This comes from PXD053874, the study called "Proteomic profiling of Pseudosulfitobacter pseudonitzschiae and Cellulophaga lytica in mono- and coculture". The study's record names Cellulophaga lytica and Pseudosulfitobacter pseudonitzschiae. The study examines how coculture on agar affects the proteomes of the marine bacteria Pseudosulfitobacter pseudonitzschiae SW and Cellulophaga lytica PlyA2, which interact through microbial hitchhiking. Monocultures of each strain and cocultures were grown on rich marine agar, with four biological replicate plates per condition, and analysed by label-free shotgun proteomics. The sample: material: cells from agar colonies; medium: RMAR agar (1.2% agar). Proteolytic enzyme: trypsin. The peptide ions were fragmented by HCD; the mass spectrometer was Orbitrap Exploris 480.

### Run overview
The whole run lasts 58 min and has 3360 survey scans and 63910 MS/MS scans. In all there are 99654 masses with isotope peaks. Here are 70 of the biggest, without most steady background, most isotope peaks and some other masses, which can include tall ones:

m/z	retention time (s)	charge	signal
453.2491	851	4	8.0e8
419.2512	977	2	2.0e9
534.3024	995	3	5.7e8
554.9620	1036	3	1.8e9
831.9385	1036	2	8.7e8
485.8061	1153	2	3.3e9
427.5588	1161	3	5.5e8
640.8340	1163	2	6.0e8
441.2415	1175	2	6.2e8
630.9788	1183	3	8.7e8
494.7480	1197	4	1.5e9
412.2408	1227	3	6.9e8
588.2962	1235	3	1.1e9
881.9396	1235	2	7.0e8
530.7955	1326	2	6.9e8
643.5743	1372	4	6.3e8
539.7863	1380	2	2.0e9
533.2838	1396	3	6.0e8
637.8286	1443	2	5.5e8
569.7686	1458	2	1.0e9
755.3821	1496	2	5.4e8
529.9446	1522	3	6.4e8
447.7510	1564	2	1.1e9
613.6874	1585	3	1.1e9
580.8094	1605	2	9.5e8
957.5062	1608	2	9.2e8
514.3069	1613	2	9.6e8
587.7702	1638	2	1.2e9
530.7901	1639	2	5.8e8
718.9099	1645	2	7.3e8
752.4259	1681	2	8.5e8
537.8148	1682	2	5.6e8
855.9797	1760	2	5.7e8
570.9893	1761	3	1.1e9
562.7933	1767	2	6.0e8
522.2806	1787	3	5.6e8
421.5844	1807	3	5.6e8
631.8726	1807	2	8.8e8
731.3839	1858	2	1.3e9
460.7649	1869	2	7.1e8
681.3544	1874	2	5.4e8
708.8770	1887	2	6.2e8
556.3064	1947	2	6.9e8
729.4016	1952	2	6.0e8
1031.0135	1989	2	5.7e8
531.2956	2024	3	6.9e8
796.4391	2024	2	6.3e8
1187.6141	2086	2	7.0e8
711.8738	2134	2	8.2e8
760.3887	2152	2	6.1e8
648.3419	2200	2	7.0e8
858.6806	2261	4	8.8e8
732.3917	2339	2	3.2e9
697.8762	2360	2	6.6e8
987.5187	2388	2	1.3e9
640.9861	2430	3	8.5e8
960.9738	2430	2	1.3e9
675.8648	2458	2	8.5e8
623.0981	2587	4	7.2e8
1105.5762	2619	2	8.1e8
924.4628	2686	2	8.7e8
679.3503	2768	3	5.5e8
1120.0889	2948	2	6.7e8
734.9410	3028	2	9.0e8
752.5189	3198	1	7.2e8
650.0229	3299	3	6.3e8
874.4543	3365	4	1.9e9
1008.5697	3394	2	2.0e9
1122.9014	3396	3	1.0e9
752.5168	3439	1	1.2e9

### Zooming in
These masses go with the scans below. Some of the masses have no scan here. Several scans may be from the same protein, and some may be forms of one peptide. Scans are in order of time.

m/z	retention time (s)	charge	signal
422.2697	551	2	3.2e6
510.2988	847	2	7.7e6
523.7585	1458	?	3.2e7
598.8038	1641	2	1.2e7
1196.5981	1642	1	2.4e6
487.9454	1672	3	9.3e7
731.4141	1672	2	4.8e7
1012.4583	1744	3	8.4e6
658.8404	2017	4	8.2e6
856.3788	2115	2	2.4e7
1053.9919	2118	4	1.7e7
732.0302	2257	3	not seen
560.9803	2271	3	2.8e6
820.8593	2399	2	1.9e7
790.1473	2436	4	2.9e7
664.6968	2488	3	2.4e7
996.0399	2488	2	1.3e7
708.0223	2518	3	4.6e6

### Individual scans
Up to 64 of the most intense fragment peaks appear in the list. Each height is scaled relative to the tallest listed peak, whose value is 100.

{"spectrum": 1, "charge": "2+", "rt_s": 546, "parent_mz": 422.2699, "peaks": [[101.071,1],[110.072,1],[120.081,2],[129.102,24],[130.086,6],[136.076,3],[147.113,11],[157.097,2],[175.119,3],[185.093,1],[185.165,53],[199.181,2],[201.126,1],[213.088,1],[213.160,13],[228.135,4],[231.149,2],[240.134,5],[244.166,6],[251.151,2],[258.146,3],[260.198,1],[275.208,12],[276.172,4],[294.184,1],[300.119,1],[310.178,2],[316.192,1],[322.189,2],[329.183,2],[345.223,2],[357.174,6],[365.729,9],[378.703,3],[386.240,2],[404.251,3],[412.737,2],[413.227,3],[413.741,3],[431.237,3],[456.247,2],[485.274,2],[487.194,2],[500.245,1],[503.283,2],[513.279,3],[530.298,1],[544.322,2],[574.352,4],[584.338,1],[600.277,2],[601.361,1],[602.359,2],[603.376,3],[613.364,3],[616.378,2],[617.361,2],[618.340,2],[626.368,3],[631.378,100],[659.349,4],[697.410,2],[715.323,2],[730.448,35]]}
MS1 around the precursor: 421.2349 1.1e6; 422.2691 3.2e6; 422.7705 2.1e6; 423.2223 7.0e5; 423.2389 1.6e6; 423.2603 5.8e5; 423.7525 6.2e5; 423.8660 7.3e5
Possible peptides:
* IVGGLEKK | probable, 90%
Labelled peaks: 147.113 [y1]; 275.208 [y2]; 404.251 [y3]; 574.352 [y5]; 631.378 [y6]; 316.192 [y6++]; 730.448 [y7]; 365.729 [y7++]; 213.160 [b2]; 129.102 [y1-H2O]; 130.086 [y1-NH3]; 386.240 [y3-H2O]; 613.364 [y6-H2O]; 185.165 [a2]; 157.097 [int(VG)]; 228.135 [int(GGL)]; 240.134 [int(EK-H2O)]; 258.146 [int(EK)]

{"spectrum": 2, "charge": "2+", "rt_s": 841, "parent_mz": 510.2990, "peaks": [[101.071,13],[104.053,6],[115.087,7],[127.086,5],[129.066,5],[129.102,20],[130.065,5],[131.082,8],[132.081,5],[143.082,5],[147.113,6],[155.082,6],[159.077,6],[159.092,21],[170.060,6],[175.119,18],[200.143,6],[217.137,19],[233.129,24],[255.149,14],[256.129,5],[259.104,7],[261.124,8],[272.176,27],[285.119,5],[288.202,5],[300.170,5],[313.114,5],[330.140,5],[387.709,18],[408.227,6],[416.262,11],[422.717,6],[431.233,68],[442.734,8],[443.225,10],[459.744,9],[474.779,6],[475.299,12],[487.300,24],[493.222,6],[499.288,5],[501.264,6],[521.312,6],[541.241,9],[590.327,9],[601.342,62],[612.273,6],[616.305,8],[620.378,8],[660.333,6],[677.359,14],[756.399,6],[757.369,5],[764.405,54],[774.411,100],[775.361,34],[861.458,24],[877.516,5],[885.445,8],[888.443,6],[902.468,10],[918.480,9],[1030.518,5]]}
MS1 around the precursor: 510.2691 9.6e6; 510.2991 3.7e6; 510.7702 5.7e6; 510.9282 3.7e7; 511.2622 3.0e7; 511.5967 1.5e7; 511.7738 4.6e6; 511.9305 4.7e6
Possible peptides:
* AAEKVIFNK | probable, 90%
Labelled peaks: 147.113 [y1]; 408.227 [y3]; 521.312 [y4]; 620.378 [y5]; 877.516 [y7]; 474.779 [y8++]; 143.082 [b2]; 499.288 [b5]; 129.102 [y1-H2O]; 115.087 [a2]
Probably mixed in: TGPYNAQIR, 2+, precursor 510.27. Ions: 159.077 [b2]; 175.119 [y1]; 256.129 [b3]; 288.202 [y2]; 416.262 [y3]; 487.300 [y4]; 601.342 [y5]; 764.405 [y6]; 861.458 [y7]; 918.480 [y8]

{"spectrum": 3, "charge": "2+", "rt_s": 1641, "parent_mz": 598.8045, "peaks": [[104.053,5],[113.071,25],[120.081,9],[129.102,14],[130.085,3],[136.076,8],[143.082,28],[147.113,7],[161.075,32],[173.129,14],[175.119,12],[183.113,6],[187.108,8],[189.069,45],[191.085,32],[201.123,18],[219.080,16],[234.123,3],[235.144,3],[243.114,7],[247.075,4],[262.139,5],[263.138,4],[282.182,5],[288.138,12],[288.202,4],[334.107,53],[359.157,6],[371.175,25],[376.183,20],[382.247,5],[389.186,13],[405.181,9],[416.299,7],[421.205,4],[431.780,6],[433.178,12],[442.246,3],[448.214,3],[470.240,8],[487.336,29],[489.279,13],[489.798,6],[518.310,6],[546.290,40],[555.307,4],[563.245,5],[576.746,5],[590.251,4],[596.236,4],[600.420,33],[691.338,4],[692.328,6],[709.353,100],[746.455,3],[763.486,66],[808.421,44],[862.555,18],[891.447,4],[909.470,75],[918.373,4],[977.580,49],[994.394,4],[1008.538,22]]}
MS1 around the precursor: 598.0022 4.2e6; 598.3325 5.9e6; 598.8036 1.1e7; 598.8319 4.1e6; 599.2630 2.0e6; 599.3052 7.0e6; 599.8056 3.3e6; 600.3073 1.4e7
Possible peptides:
* GMVTVYGLNDK | secure, 99%
Labelled peaks: 147.113 [y1]; 262.139 [y2]; 376.183 [y3]; 546.290 [y5]; 709.353 [y6]; 808.421 [y7]; 909.470 [y8]; 1008.538 [y9]; 189.069 [b2]; 288.138 [b3]; 389.186 [b4]; 129.102 [y1-H2O]; 130.085 [y1-NH3]; 359.157 [y3-NH3]; 691.338 [y6-H2O]; 692.328 [y6-NH3]; 371.175 [b4-H2O]; 470.240 [b5-H2O]; 161.075 [a2]; 173.129 [int(VT-CO)]; 183.113 [int(VT-H2O)]; 201.123 [int(VT)]; 235.144 [int(VY-CO)]; 263.138 [int(VY)]; 104.053 [immonium M]; 136.076 [immonium Y]
Probably mixed in: SMDVYIAKLR, 2+, precursor 598.33. Ions: 175.119 [y1]; 219.080 [b2]; 288.202 [y2]; 334.107 [b3]; 416.299 [y3]; 433.178 [b4]; 487.336 [y4]; 596.236 [b5]; 600.420 [y5]; 763.486 [y6]; 862.555 [y7]; 977.580 [y8]

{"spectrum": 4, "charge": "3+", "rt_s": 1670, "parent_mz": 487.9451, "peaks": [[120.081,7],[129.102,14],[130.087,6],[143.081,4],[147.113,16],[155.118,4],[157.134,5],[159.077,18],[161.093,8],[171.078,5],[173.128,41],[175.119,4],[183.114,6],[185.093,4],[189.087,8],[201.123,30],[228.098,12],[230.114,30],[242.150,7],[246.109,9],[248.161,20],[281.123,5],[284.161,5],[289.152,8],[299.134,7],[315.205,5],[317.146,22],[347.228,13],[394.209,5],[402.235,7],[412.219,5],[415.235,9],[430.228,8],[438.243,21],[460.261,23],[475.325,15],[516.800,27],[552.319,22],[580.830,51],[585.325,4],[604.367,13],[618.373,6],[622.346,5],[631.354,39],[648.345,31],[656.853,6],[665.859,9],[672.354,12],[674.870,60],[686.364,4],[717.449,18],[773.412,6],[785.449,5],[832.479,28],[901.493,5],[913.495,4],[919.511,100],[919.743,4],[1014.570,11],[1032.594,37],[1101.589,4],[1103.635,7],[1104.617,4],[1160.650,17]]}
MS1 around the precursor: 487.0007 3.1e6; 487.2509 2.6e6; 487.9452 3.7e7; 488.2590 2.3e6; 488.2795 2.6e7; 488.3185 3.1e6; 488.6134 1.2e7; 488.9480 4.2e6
Possible peptides:
* ISTGALSDLEKVTK | secure, 99%
Labelled peaks: 147.113 [y1]; 248.161 [y2]; 347.228 [y3]; 475.325 [y4]; 604.367 [y5]; 717.449 [y6]; 832.479 [y7]; 919.511 [y8]; 460.261 [y8++]; 1032.594 [y9]; 516.800 [y9++]; 1103.635 [y10]; 552.319 [y10++]; 1160.650 [y11]; 580.830 [y11++]; 631.354 [y12++]; 674.870 [y13++]; 201.123 [b2]; 430.228 [b5]; 129.102 [y1-H2O]; 130.087 [y1-NH3]; 901.493 [y8-H2O]; 622.346 [y12-H2O++]; 665.859 [y13-H2O++]; 183.114 [b2-H2O]; 284.161 [b3-H2O]; 412.219 [b5-H2O]; 173.128 [a2]; 402.235 [a5]; 159.077 [int(TG)]; 161.093 [int(ST-CO)]; 171.078 [int(ST-H2O)]; 189.087 [int(ST)]; 228.098 [int(STG-H2O)]; 230.114 [int(TGA)]; 242.150 [int(GAL)]; 246.109 [int(STG)]; 317.146 [int(STGA)]

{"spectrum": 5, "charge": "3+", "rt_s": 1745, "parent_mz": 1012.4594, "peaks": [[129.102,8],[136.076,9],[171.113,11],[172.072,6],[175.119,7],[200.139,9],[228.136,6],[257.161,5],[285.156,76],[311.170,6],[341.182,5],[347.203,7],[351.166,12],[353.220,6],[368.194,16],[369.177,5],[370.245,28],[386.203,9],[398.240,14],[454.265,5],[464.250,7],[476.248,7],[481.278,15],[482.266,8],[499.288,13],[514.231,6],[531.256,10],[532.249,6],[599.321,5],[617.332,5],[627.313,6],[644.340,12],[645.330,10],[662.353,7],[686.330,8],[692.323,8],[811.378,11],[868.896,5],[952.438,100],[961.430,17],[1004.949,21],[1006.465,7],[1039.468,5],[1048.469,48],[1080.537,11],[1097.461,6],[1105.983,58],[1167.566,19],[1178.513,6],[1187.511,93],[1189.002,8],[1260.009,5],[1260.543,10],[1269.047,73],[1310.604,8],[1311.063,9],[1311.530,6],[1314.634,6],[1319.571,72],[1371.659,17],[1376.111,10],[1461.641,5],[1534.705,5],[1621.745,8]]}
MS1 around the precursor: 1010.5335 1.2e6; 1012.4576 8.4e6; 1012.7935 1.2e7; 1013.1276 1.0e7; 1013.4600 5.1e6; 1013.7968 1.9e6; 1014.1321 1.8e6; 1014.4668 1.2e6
Possible peptides:
* IGNLTYYDSSGQDSYGFSKPYSEETAR | secure, 99%
Labelled peaks: 175.119 [y1]; 347.203 [y3]; 476.248 [y4]; 692.323 [y6]; 952.438 [y8]; 1080.537 [y9]; 1167.566 [y10]; 1314.634 [y11]; 1371.659 [y12]; 686.330 [y12++]; 1534.705 [y13]; 1621.745 [y14]; 811.378 [y14++]; 868.896 [y15++]; 961.430 [y17++]; 1004.949 [y18++]; 1048.469 [y19++]; 1105.983 [y20++]; 1187.511 [y21++]; 1269.047 [y22++]; 1319.571 [y23++]; 1376.111 [y24++]; 1461.641 [y26++]; 171.113 [b2]; 285.156 [b3]; 398.240 [b4]; 499.288 [b5]; 662.353 [b6]; 1039.468 [y19-H2O++]; 1178.513 [y21-H2O++]; 1260.543 [y22-NH3++]; 1311.063 [y23-NH3++]; 481.278 [b5-H2O]; 482.266 [b5-NH3]; 644.340 [b6-H2O]; 645.330 [b6-NH3]; 257.161 [a3]; 370.245 [a4]; 1006.465 [parent-H2O+++]; 172.072 [int(GN)]; 200.139 [int(NL-CO)]; 228.136 [int(NL)]; 386.203 [int(GNLT)]; 136.076 [immonium Y]

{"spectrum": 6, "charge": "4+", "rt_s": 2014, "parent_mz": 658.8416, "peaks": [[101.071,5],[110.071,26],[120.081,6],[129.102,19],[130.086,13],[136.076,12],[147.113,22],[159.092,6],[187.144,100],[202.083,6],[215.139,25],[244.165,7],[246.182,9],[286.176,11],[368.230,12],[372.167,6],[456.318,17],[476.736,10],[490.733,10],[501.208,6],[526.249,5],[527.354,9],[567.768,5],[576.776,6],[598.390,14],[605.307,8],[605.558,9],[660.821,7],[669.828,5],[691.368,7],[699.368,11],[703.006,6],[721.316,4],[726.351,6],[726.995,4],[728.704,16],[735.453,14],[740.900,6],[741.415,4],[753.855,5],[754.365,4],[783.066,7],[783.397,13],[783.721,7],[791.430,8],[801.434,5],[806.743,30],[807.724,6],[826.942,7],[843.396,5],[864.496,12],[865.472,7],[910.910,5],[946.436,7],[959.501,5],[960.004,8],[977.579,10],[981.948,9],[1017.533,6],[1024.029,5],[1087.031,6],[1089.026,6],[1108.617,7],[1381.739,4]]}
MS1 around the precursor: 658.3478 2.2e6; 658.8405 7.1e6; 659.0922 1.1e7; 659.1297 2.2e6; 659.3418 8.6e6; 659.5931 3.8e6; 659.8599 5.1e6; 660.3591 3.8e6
Possible peptides:
* TIAYHEAGHATVSWMLEHAAPLVK | secure, 99%
Labelled peaks: 147.113 [y1]; 246.182 [y2]; 456.318 [y4]; 527.354 [y5]; 598.390 [y6]; 735.453 [y7]; 368.230 [y7++]; 864.496 [y8]; 977.579 [y9]; 1108.617 [y10]; 1381.739 [y12]; 691.368 [y12++]; 740.900 [y13++]; 791.430 [y14++]; 826.942 [y15++]; 959.501 [y18++]; 1024.029 [y19++]; 728.704 [y20+++]; 783.066 [y21+++]; 806.743 [y22+++]; 605.307 [y22++++]; 215.139 [b2]; 286.176 [b3]; 843.396 [b8]; 490.733 [b9++]; 526.249 [b10++]; 576.776 [b11++]; 669.828 [b13++]; 1089.026 [b20++]; 726.351 [b20+++]; 129.102 [y1-H2O]; 130.086 [y1-NH3]; 567.768 [b11-H2O++]; 660.821 [b13-H2O++]; 753.855 [b14-H2O++]; 187.144 [a2]; 372.167 [int(AYH)]; 501.208 [int(AYHE)]; 110.071 [immonium H]; 136.076 [immonium Y]; 159.092 [immonium W]; 605.558 [y22++++ 13C]; 783.397 [y21+++ 13C]; 960.004 [y18++ 13C]

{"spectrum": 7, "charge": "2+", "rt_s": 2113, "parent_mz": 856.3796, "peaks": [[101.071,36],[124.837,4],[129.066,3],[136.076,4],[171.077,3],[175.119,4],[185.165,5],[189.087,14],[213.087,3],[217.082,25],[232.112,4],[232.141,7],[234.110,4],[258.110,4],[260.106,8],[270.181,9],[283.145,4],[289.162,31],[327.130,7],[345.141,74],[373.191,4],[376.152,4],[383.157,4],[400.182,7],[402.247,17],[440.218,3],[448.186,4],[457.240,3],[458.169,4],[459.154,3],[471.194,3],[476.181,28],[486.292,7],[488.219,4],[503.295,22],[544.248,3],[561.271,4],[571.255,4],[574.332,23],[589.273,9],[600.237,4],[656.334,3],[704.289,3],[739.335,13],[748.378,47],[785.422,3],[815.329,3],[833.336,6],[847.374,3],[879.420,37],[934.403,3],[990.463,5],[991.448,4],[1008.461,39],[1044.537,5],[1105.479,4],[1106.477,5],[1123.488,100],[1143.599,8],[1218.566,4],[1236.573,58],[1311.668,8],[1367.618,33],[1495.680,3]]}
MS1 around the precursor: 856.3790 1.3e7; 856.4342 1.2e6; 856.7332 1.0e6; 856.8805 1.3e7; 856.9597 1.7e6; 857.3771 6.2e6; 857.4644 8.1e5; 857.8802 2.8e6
Possible peptides:
* SEQMLDEMC[+71.0371]ATLGGR | probable, 90%
Labelled peaks: 175.119 [y1]; 232.141 [y2]; 289.162 [y3]; 402.247 [y4]; 503.295 [y5]; 574.332 [y6]; 748.378 [y7]; 879.420 [y8]; 440.218 [y8++]; 1008.461 [y9]; 1123.488 [y10]; 1236.573 [y11]; 1367.618 [y12]; 1495.680 [y13]; 217.082 [b2]; 345.141 [b3]; 476.181 [b4]; 704.289 [b6]; 833.336 [b7]; 1105.479 [y10-H2O]; 1218.566 [y11-H2O]; 739.335 [y13-H2O++]; 327.130 [b3-H2O]; 458.169 [b4-H2O]; 459.154 [b4-NH3]; 571.255 [b5-H2O]; 815.329 [b7-H2O]; 189.087 [a2]; 448.186 [a4]; 847.374 [parent-H2O++]; 232.112 [int(QM-CO)]; 258.110 [int(EQ)]; 260.106 [int(QM)]; 373.191 [int(QML)]; 488.219 [int(QMLD)]; 101.071 [immonium Q]; 1106.477 [y10-H2O 13C]

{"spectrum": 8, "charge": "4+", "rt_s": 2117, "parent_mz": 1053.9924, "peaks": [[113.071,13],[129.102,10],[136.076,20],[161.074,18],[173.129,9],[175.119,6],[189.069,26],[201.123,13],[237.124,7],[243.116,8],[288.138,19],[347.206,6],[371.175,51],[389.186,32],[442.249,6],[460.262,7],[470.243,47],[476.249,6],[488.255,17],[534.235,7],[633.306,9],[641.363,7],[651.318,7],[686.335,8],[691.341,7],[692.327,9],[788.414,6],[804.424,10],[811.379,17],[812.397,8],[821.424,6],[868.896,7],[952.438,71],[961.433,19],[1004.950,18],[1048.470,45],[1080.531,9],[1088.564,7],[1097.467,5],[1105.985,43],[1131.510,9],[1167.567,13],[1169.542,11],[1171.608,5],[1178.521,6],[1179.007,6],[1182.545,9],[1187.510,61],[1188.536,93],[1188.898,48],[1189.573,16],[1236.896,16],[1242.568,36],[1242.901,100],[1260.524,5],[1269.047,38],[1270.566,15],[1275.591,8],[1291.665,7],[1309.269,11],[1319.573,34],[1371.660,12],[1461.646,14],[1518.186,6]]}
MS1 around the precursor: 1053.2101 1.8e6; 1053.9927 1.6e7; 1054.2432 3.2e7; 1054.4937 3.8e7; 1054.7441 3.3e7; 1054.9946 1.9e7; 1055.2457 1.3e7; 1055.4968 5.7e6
Against scan 5, the neutral mass is about 1177.58 Da heavier. Shared peaks include scan 5's y17++, y18++, y19++, y20++, y21++, y22++, y23++ and y26++.
Possible peptides:
* GMVTVYGLNDKIGNLTYYDSSGQDSYGFSKPYSEETAR | secure, 99%
Labelled peaks: 175.119 [y1]; 347.206 [y3]; 476.249 [y4]; 692.327 [y6]; 952.438 [y8]; 1080.531 [y9]; 1167.567 [y10]; 1371.660 [y12]; 686.335 [y12++]; 811.379 [y14++]; 868.896 [y15++]; 961.433 [y17++]; 1004.950 [y18++]; 1048.470 [y19++]; 1105.985 [y20++]; 1187.510 [y21++]; 1269.047 [y22++]; 1319.573 [y23++]; 1461.646 [y26++]; 1518.186 [y27++]; 1131.510 [y30+++]; 1242.568 [y33+++]; 1275.591 [y34+++]; 1309.269 [y35+++]; 189.069 [b2]; 288.138 [b3]; 389.186 [b4]; 488.255 [b5]; 651.318 [b6]; 821.424 [b8]; 1291.665 [b12]; 788.414 [b15++]; 1097.467 [y20-NH3++]; 1179.007 [y21-NH3++]; 1260.524 [y22-NH3++]; 371.175 [b4-H2O]; 470.243 [b5-H2O]; 633.306 [b6-H2O]; 161.074 [a2]; 460.262 [a5]; 173.129 [int(VT-CO)]; 201.123 [int(VT)]; 136.076 [immonium Y]; 1242.901 [y33+++ 13C]

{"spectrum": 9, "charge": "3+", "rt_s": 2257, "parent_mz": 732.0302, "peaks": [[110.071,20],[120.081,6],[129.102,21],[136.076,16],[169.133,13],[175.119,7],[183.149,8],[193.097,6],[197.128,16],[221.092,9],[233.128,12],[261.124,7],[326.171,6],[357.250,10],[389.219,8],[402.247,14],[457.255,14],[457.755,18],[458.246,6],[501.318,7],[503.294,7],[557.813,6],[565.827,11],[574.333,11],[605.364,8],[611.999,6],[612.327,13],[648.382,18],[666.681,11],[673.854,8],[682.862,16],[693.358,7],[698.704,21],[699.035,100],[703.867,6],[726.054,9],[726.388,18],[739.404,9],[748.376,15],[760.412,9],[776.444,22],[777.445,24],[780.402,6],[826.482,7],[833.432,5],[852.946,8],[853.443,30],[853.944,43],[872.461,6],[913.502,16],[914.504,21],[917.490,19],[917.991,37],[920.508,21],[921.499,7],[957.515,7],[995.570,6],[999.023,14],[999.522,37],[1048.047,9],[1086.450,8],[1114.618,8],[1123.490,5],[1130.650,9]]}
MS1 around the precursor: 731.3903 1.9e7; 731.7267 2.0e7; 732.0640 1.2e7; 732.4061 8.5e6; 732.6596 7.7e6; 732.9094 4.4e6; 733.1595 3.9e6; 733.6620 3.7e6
Possible peptides:
* LIVRSEQMLDEMC[+71.0371]ATLGGR with an M+1 precursor | probable, 90%
Labelled peaks: 175.119 [y1]; 402.247 [y4]; 503.294 [y5]; 574.333 [y6]; 748.376 [y7]; 1123.490 [y10]; 826.482 [b7]; 957.515 [b8]

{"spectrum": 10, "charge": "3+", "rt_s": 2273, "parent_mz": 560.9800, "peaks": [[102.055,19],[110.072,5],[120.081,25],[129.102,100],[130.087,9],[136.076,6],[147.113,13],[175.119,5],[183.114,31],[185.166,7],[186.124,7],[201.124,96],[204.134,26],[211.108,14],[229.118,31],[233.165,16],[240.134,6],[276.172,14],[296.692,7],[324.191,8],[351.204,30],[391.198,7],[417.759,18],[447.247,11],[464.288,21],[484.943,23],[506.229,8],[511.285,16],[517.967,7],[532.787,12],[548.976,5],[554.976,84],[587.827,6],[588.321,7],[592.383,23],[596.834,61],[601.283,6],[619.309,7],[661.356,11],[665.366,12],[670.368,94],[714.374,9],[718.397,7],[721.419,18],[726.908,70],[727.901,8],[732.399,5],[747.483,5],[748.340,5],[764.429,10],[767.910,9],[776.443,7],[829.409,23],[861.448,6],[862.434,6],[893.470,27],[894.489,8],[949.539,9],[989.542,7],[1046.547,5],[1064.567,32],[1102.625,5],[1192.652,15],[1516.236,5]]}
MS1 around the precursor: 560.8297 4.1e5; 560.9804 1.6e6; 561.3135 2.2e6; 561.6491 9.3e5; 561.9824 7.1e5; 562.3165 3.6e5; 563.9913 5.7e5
Possible peptides:
* EVIFKDDLEKIFGK | secure, 99%
Labelled peaks: 147.113 [y1]; 204.134 [y2]; 351.204 [y3]; 464.288 [y4]; 592.383 [y5]; 296.692 [y5++]; 721.419 [y6]; 417.759 [y7++]; 949.539 [y8]; 1064.567 [y9]; 532.787 [y9++]; 1192.652 [y10]; 596.834 [y10++]; 670.368 [y11++]; 447.247 [y11+++]; 726.908 [y12++]; 484.943 [y12+++]; 776.443 [y13++]; 517.967 [y13+++]; 229.118 [b2]; 732.399 [b6]; 767.910 [b13++]; 129.102 [y1-H2O]; 130.087 [y1-NH3]; 186.124 [y2-H2O]; 1046.547 [y9-H2O]; 587.827 [y10-H2O++]; 588.321 [y10-NH3++]; 661.356 [y11-H2O++]; 718.397 [y12-NH3++]; 211.108 [b2-H2O]; 324.191 [b3-H2O]; 714.374 [b6-H2O]; 829.409 [b7-H2O]; 102.055 [a1]; 201.124 [a2]; 554.976 [parent-H2O+++]; 276.172 [int(FK)]; 391.198 [int(FKD)]; 506.229 [int(FKDD)]; 120.081 [immonium F]

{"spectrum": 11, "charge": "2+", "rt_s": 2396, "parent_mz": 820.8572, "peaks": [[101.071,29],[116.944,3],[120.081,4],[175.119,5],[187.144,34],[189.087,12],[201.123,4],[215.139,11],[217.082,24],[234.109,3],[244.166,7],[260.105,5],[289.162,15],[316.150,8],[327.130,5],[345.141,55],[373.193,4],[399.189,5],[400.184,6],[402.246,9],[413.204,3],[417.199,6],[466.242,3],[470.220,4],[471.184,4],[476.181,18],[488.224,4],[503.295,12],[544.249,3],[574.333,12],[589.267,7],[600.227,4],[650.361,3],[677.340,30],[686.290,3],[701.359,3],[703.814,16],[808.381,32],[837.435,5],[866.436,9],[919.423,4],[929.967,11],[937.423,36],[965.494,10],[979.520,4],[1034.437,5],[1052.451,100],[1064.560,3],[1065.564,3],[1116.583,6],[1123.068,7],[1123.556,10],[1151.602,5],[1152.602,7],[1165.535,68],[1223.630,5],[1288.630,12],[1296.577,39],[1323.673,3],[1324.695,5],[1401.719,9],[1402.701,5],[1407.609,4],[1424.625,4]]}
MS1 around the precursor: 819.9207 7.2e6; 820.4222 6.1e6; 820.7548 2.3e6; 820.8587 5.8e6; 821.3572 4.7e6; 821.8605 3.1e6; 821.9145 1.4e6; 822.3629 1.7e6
Against scan 7, the neutral mass is about 71.04 Da lighter. Recurring here: scan 7's b2, b3, b4, y1, y3, y4, y5 and y6. Shifted by that mass: that scan's y7 to 677.340, y8 to 808.381, y9 to 937.423, y10 to 1052.451, y11 to 1165.535.
Possible peptides:
* SEQMLDEMCATLGGR | probable, 90%
Labelled peaks: 175.119 [y1]; 289.162 [y3]; 402.246 [y4]; 503.295 [y5]; 574.333 [y6]; 677.340 [y7]; 808.381 [y8]; 937.423 [y9]; 1052.451 [y10]; 1165.535 [y11]; 1296.577 [y12]; 1424.625 [y13]; 217.082 [b2]; 345.141 [b3]; 476.181 [b4]; 589.267 [b5]; 1034.437 [y10-H2O]; 1407.609 [y13-NH3]; 703.814 [y13-H2O++]; 327.130 [b3-H2O]; 189.087 [a2]; 187.144 [int(TL-CO)]; 215.139 [int(TL)]; 260.105 [int(QM)]; 373.193 [int(QML)]; 101.071 [immonium Q]

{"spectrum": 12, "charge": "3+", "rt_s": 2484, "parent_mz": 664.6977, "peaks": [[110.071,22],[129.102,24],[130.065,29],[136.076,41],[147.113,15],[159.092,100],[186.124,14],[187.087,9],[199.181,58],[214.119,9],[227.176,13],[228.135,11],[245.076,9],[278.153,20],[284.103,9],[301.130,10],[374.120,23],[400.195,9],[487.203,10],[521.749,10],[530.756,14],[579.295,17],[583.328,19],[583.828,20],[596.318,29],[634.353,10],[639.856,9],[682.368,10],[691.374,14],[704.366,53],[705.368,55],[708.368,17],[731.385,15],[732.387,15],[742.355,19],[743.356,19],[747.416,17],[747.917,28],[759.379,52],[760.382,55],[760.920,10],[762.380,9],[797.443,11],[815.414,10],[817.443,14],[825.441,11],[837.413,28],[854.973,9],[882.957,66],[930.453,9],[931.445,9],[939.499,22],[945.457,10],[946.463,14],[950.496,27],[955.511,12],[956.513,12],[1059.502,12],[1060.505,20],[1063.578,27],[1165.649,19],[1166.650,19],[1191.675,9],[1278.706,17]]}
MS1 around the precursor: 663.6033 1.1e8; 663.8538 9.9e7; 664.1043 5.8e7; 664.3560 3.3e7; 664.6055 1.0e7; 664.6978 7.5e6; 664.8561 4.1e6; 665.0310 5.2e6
Possible peptides:
* IIDEEISKLIEEQYLR with an M+1 precursor | secure, 99%
Labelled peaks: 708.368 [y5]; 837.413 [y6]; 950.496 [y7]; 1063.578 [y8]; 1191.675 [y9]; 1278.706 [y10]; 639.856 [y10++]; 760.920 [y12++]; 825.441 [y13++]; 882.957 [y14++]; 939.499 [y15++]; 227.176 [b2]; 199.181 [a2]; 374.120 [int(DEE)]; 487.203 [int(IDEE)]; 136.076 [immonium Y]

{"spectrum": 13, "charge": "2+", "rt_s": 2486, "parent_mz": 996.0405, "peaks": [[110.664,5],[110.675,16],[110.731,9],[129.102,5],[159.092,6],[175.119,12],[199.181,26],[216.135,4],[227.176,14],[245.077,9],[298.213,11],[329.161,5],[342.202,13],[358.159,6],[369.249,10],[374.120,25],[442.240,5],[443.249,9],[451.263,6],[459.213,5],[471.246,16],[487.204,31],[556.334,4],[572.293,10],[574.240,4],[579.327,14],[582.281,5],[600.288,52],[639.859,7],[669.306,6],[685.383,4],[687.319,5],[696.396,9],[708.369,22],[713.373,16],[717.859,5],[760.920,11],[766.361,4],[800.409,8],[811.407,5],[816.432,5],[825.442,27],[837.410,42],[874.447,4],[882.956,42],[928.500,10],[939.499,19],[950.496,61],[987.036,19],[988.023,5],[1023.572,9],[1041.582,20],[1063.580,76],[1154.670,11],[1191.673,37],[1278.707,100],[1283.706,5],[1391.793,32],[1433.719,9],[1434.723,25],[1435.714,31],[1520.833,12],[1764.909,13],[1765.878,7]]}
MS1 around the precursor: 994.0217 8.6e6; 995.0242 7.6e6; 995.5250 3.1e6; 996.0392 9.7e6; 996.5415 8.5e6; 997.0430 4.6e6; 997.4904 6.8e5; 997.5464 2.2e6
Possible peptides:
* IIDEEISKLIEEQYLR | secure, 99%
Labelled peaks: 175.119 [y1]; 451.263 [y3]; 579.327 [y4]; 708.369 [y5]; 837.410 [y6]; 950.496 [y7]; 1063.580 [y8]; 1191.673 [y9]; 1278.707 [y10]; 639.859 [y10++]; 1391.793 [y11]; 696.396 [y11++]; 1520.833 [y12]; 760.920 [y12++]; 825.442 [y13++]; 1764.909 [y14]; 882.956 [y14++]; 939.499 [y15++]; 227.176 [b2]; 342.202 [b3]; 471.246 [b4]; 600.288 [b5]; 713.373 [b6]; 800.409 [b7]; 928.500 [b8]; 1041.582 [b9]; 1154.670 [b10]; 1283.706 [b11]; 816.432 [y13-H2O++]; 874.447 [y14-NH3++]; 582.281 [b5-H2O]; 1023.572 [b9-H2O]; 199.181 [a2]; 443.249 [a4]; 572.293 [a5]; 987.036 [parent-H2O++]; 216.135 [int(SK)]; 245.077 [int(DE)]; 358.159 [int(IDE)]; 374.120 [int(DEE)]; 459.213 [int(EEIS)]; 487.204 [int(IDEE)]

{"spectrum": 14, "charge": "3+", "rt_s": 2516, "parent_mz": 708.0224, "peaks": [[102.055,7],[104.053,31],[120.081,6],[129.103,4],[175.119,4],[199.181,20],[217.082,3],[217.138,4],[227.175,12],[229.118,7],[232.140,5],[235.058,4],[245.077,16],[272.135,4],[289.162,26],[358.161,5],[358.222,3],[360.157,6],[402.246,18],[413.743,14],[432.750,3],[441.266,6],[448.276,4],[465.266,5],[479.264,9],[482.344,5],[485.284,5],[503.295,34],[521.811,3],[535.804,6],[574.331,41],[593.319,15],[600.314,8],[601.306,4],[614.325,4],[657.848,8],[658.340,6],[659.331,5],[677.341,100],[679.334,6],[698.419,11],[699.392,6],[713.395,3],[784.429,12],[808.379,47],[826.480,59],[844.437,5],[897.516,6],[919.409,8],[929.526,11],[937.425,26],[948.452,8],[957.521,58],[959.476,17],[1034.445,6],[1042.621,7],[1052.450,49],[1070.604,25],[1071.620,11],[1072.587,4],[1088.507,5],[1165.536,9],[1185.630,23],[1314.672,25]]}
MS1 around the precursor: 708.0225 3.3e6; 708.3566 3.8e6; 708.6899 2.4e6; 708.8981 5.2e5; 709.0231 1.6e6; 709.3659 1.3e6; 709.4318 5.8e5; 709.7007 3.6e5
Relative to scan 11, the neutral mass is about 481.35 Da heavier. Shared peaks include scan 11's y4, y5, y6, y7, y8, y9, y10 and y11. Moved by the same mass: that scan's b2 to 698.419 (b6 here), b3 to 826.480 (b7 here), b4 to 957.521 (b8 here), b5 to 1070.604 (b9 here).
Possible peptides:
* LIVRSEQMLDEMCATLGGR | probable, 90%
Labelled peaks: 175.119 [y1]; 232.140 [y2]; 289.162 [y3]; 402.246 [y4]; 503.295 [y5]; 574.331 [y6]; 677.341 [y7]; 808.379 [y8]; 937.425 [y9]; 1052.450 [y10]; 1165.536 [y11]; 948.452 [y17++]; 227.175 [b2]; 482.344 [b4]; 698.419 [b6]; 826.480 [b7]; 413.743 [b7++]; 957.521 [b8]; 479.264 [b8++]; 1070.604 [b9]; 535.804 [b9++]; 1185.630 [b10]; 593.319 [b10++]; 1314.672 [b11]; 272.135 [y3-NH3]; 485.284 [y5-H2O]; 659.331 [y7-H2O]; 919.409 [y9-H2O]; 1034.445 [y10-H2O]; 199.181 [a2]; 929.526 [a8]; 217.082 [int(SE)]; 229.118 [int(LD)]; 235.058 [int(MC)]; 245.077 [int(DE)]; 358.161 [int(LDE)]; 360.157 [int(MLD)]; 102.055 [immonium E]; 104.053 [immonium M]

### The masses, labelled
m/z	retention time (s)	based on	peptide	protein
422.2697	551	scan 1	IVGGLEKK	ftsH
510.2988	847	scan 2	AAEKVIFNK	ftsH
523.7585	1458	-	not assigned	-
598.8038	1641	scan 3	GMVTVYGLNDK	ftsH
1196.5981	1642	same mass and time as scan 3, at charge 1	GMVTVYGLNDK	ftsH
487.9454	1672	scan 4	ISTGALSDLEKVTK	ftsH
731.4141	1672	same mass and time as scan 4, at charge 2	ISTGALSDLEKVTK	ftsH
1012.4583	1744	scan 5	IGNLTYYDSSGQDSYGFSKPYSEETAR	ftsH
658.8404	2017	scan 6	TIAYHEAGHATVSWMLEHAAPLVK	ftsH
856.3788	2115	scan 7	SEQMLDEMC[+71.0371]ATLGGR	ftsH
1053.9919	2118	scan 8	GMVTVYGLNDKIGNLTYYDSSGQDSYGFSKPYSEETAR	ftsH
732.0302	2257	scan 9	LIVRSEQMLDEMC[+71.0371]ATLGGR with an M+1 precursor	ftsH
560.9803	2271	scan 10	EVIFKDDLEKIFGK	ftsH
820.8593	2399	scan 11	SEQMLDEMCATLGGR	ftsH
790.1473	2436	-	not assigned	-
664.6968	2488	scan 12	IIDEEISKLIEEQYLR with an M+1 precursor	ftsH
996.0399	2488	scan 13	IIDEEISKLIEEQYLR	ftsH
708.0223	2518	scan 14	LIVRSEQMLDEMCATLGGR	ftsH

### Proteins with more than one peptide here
- Scans 1, 2, 3, 4, 5, 6, 7, 8, 9, 10, 11, 12, 13 and 14: 11 peptides of ATP-dependent zinc metalloprotease FtsH (ftsH, F0RAL5). These scans cover residues 437-444, 455-478, 499-540, 544-597 and 620-633 of its 660 residues.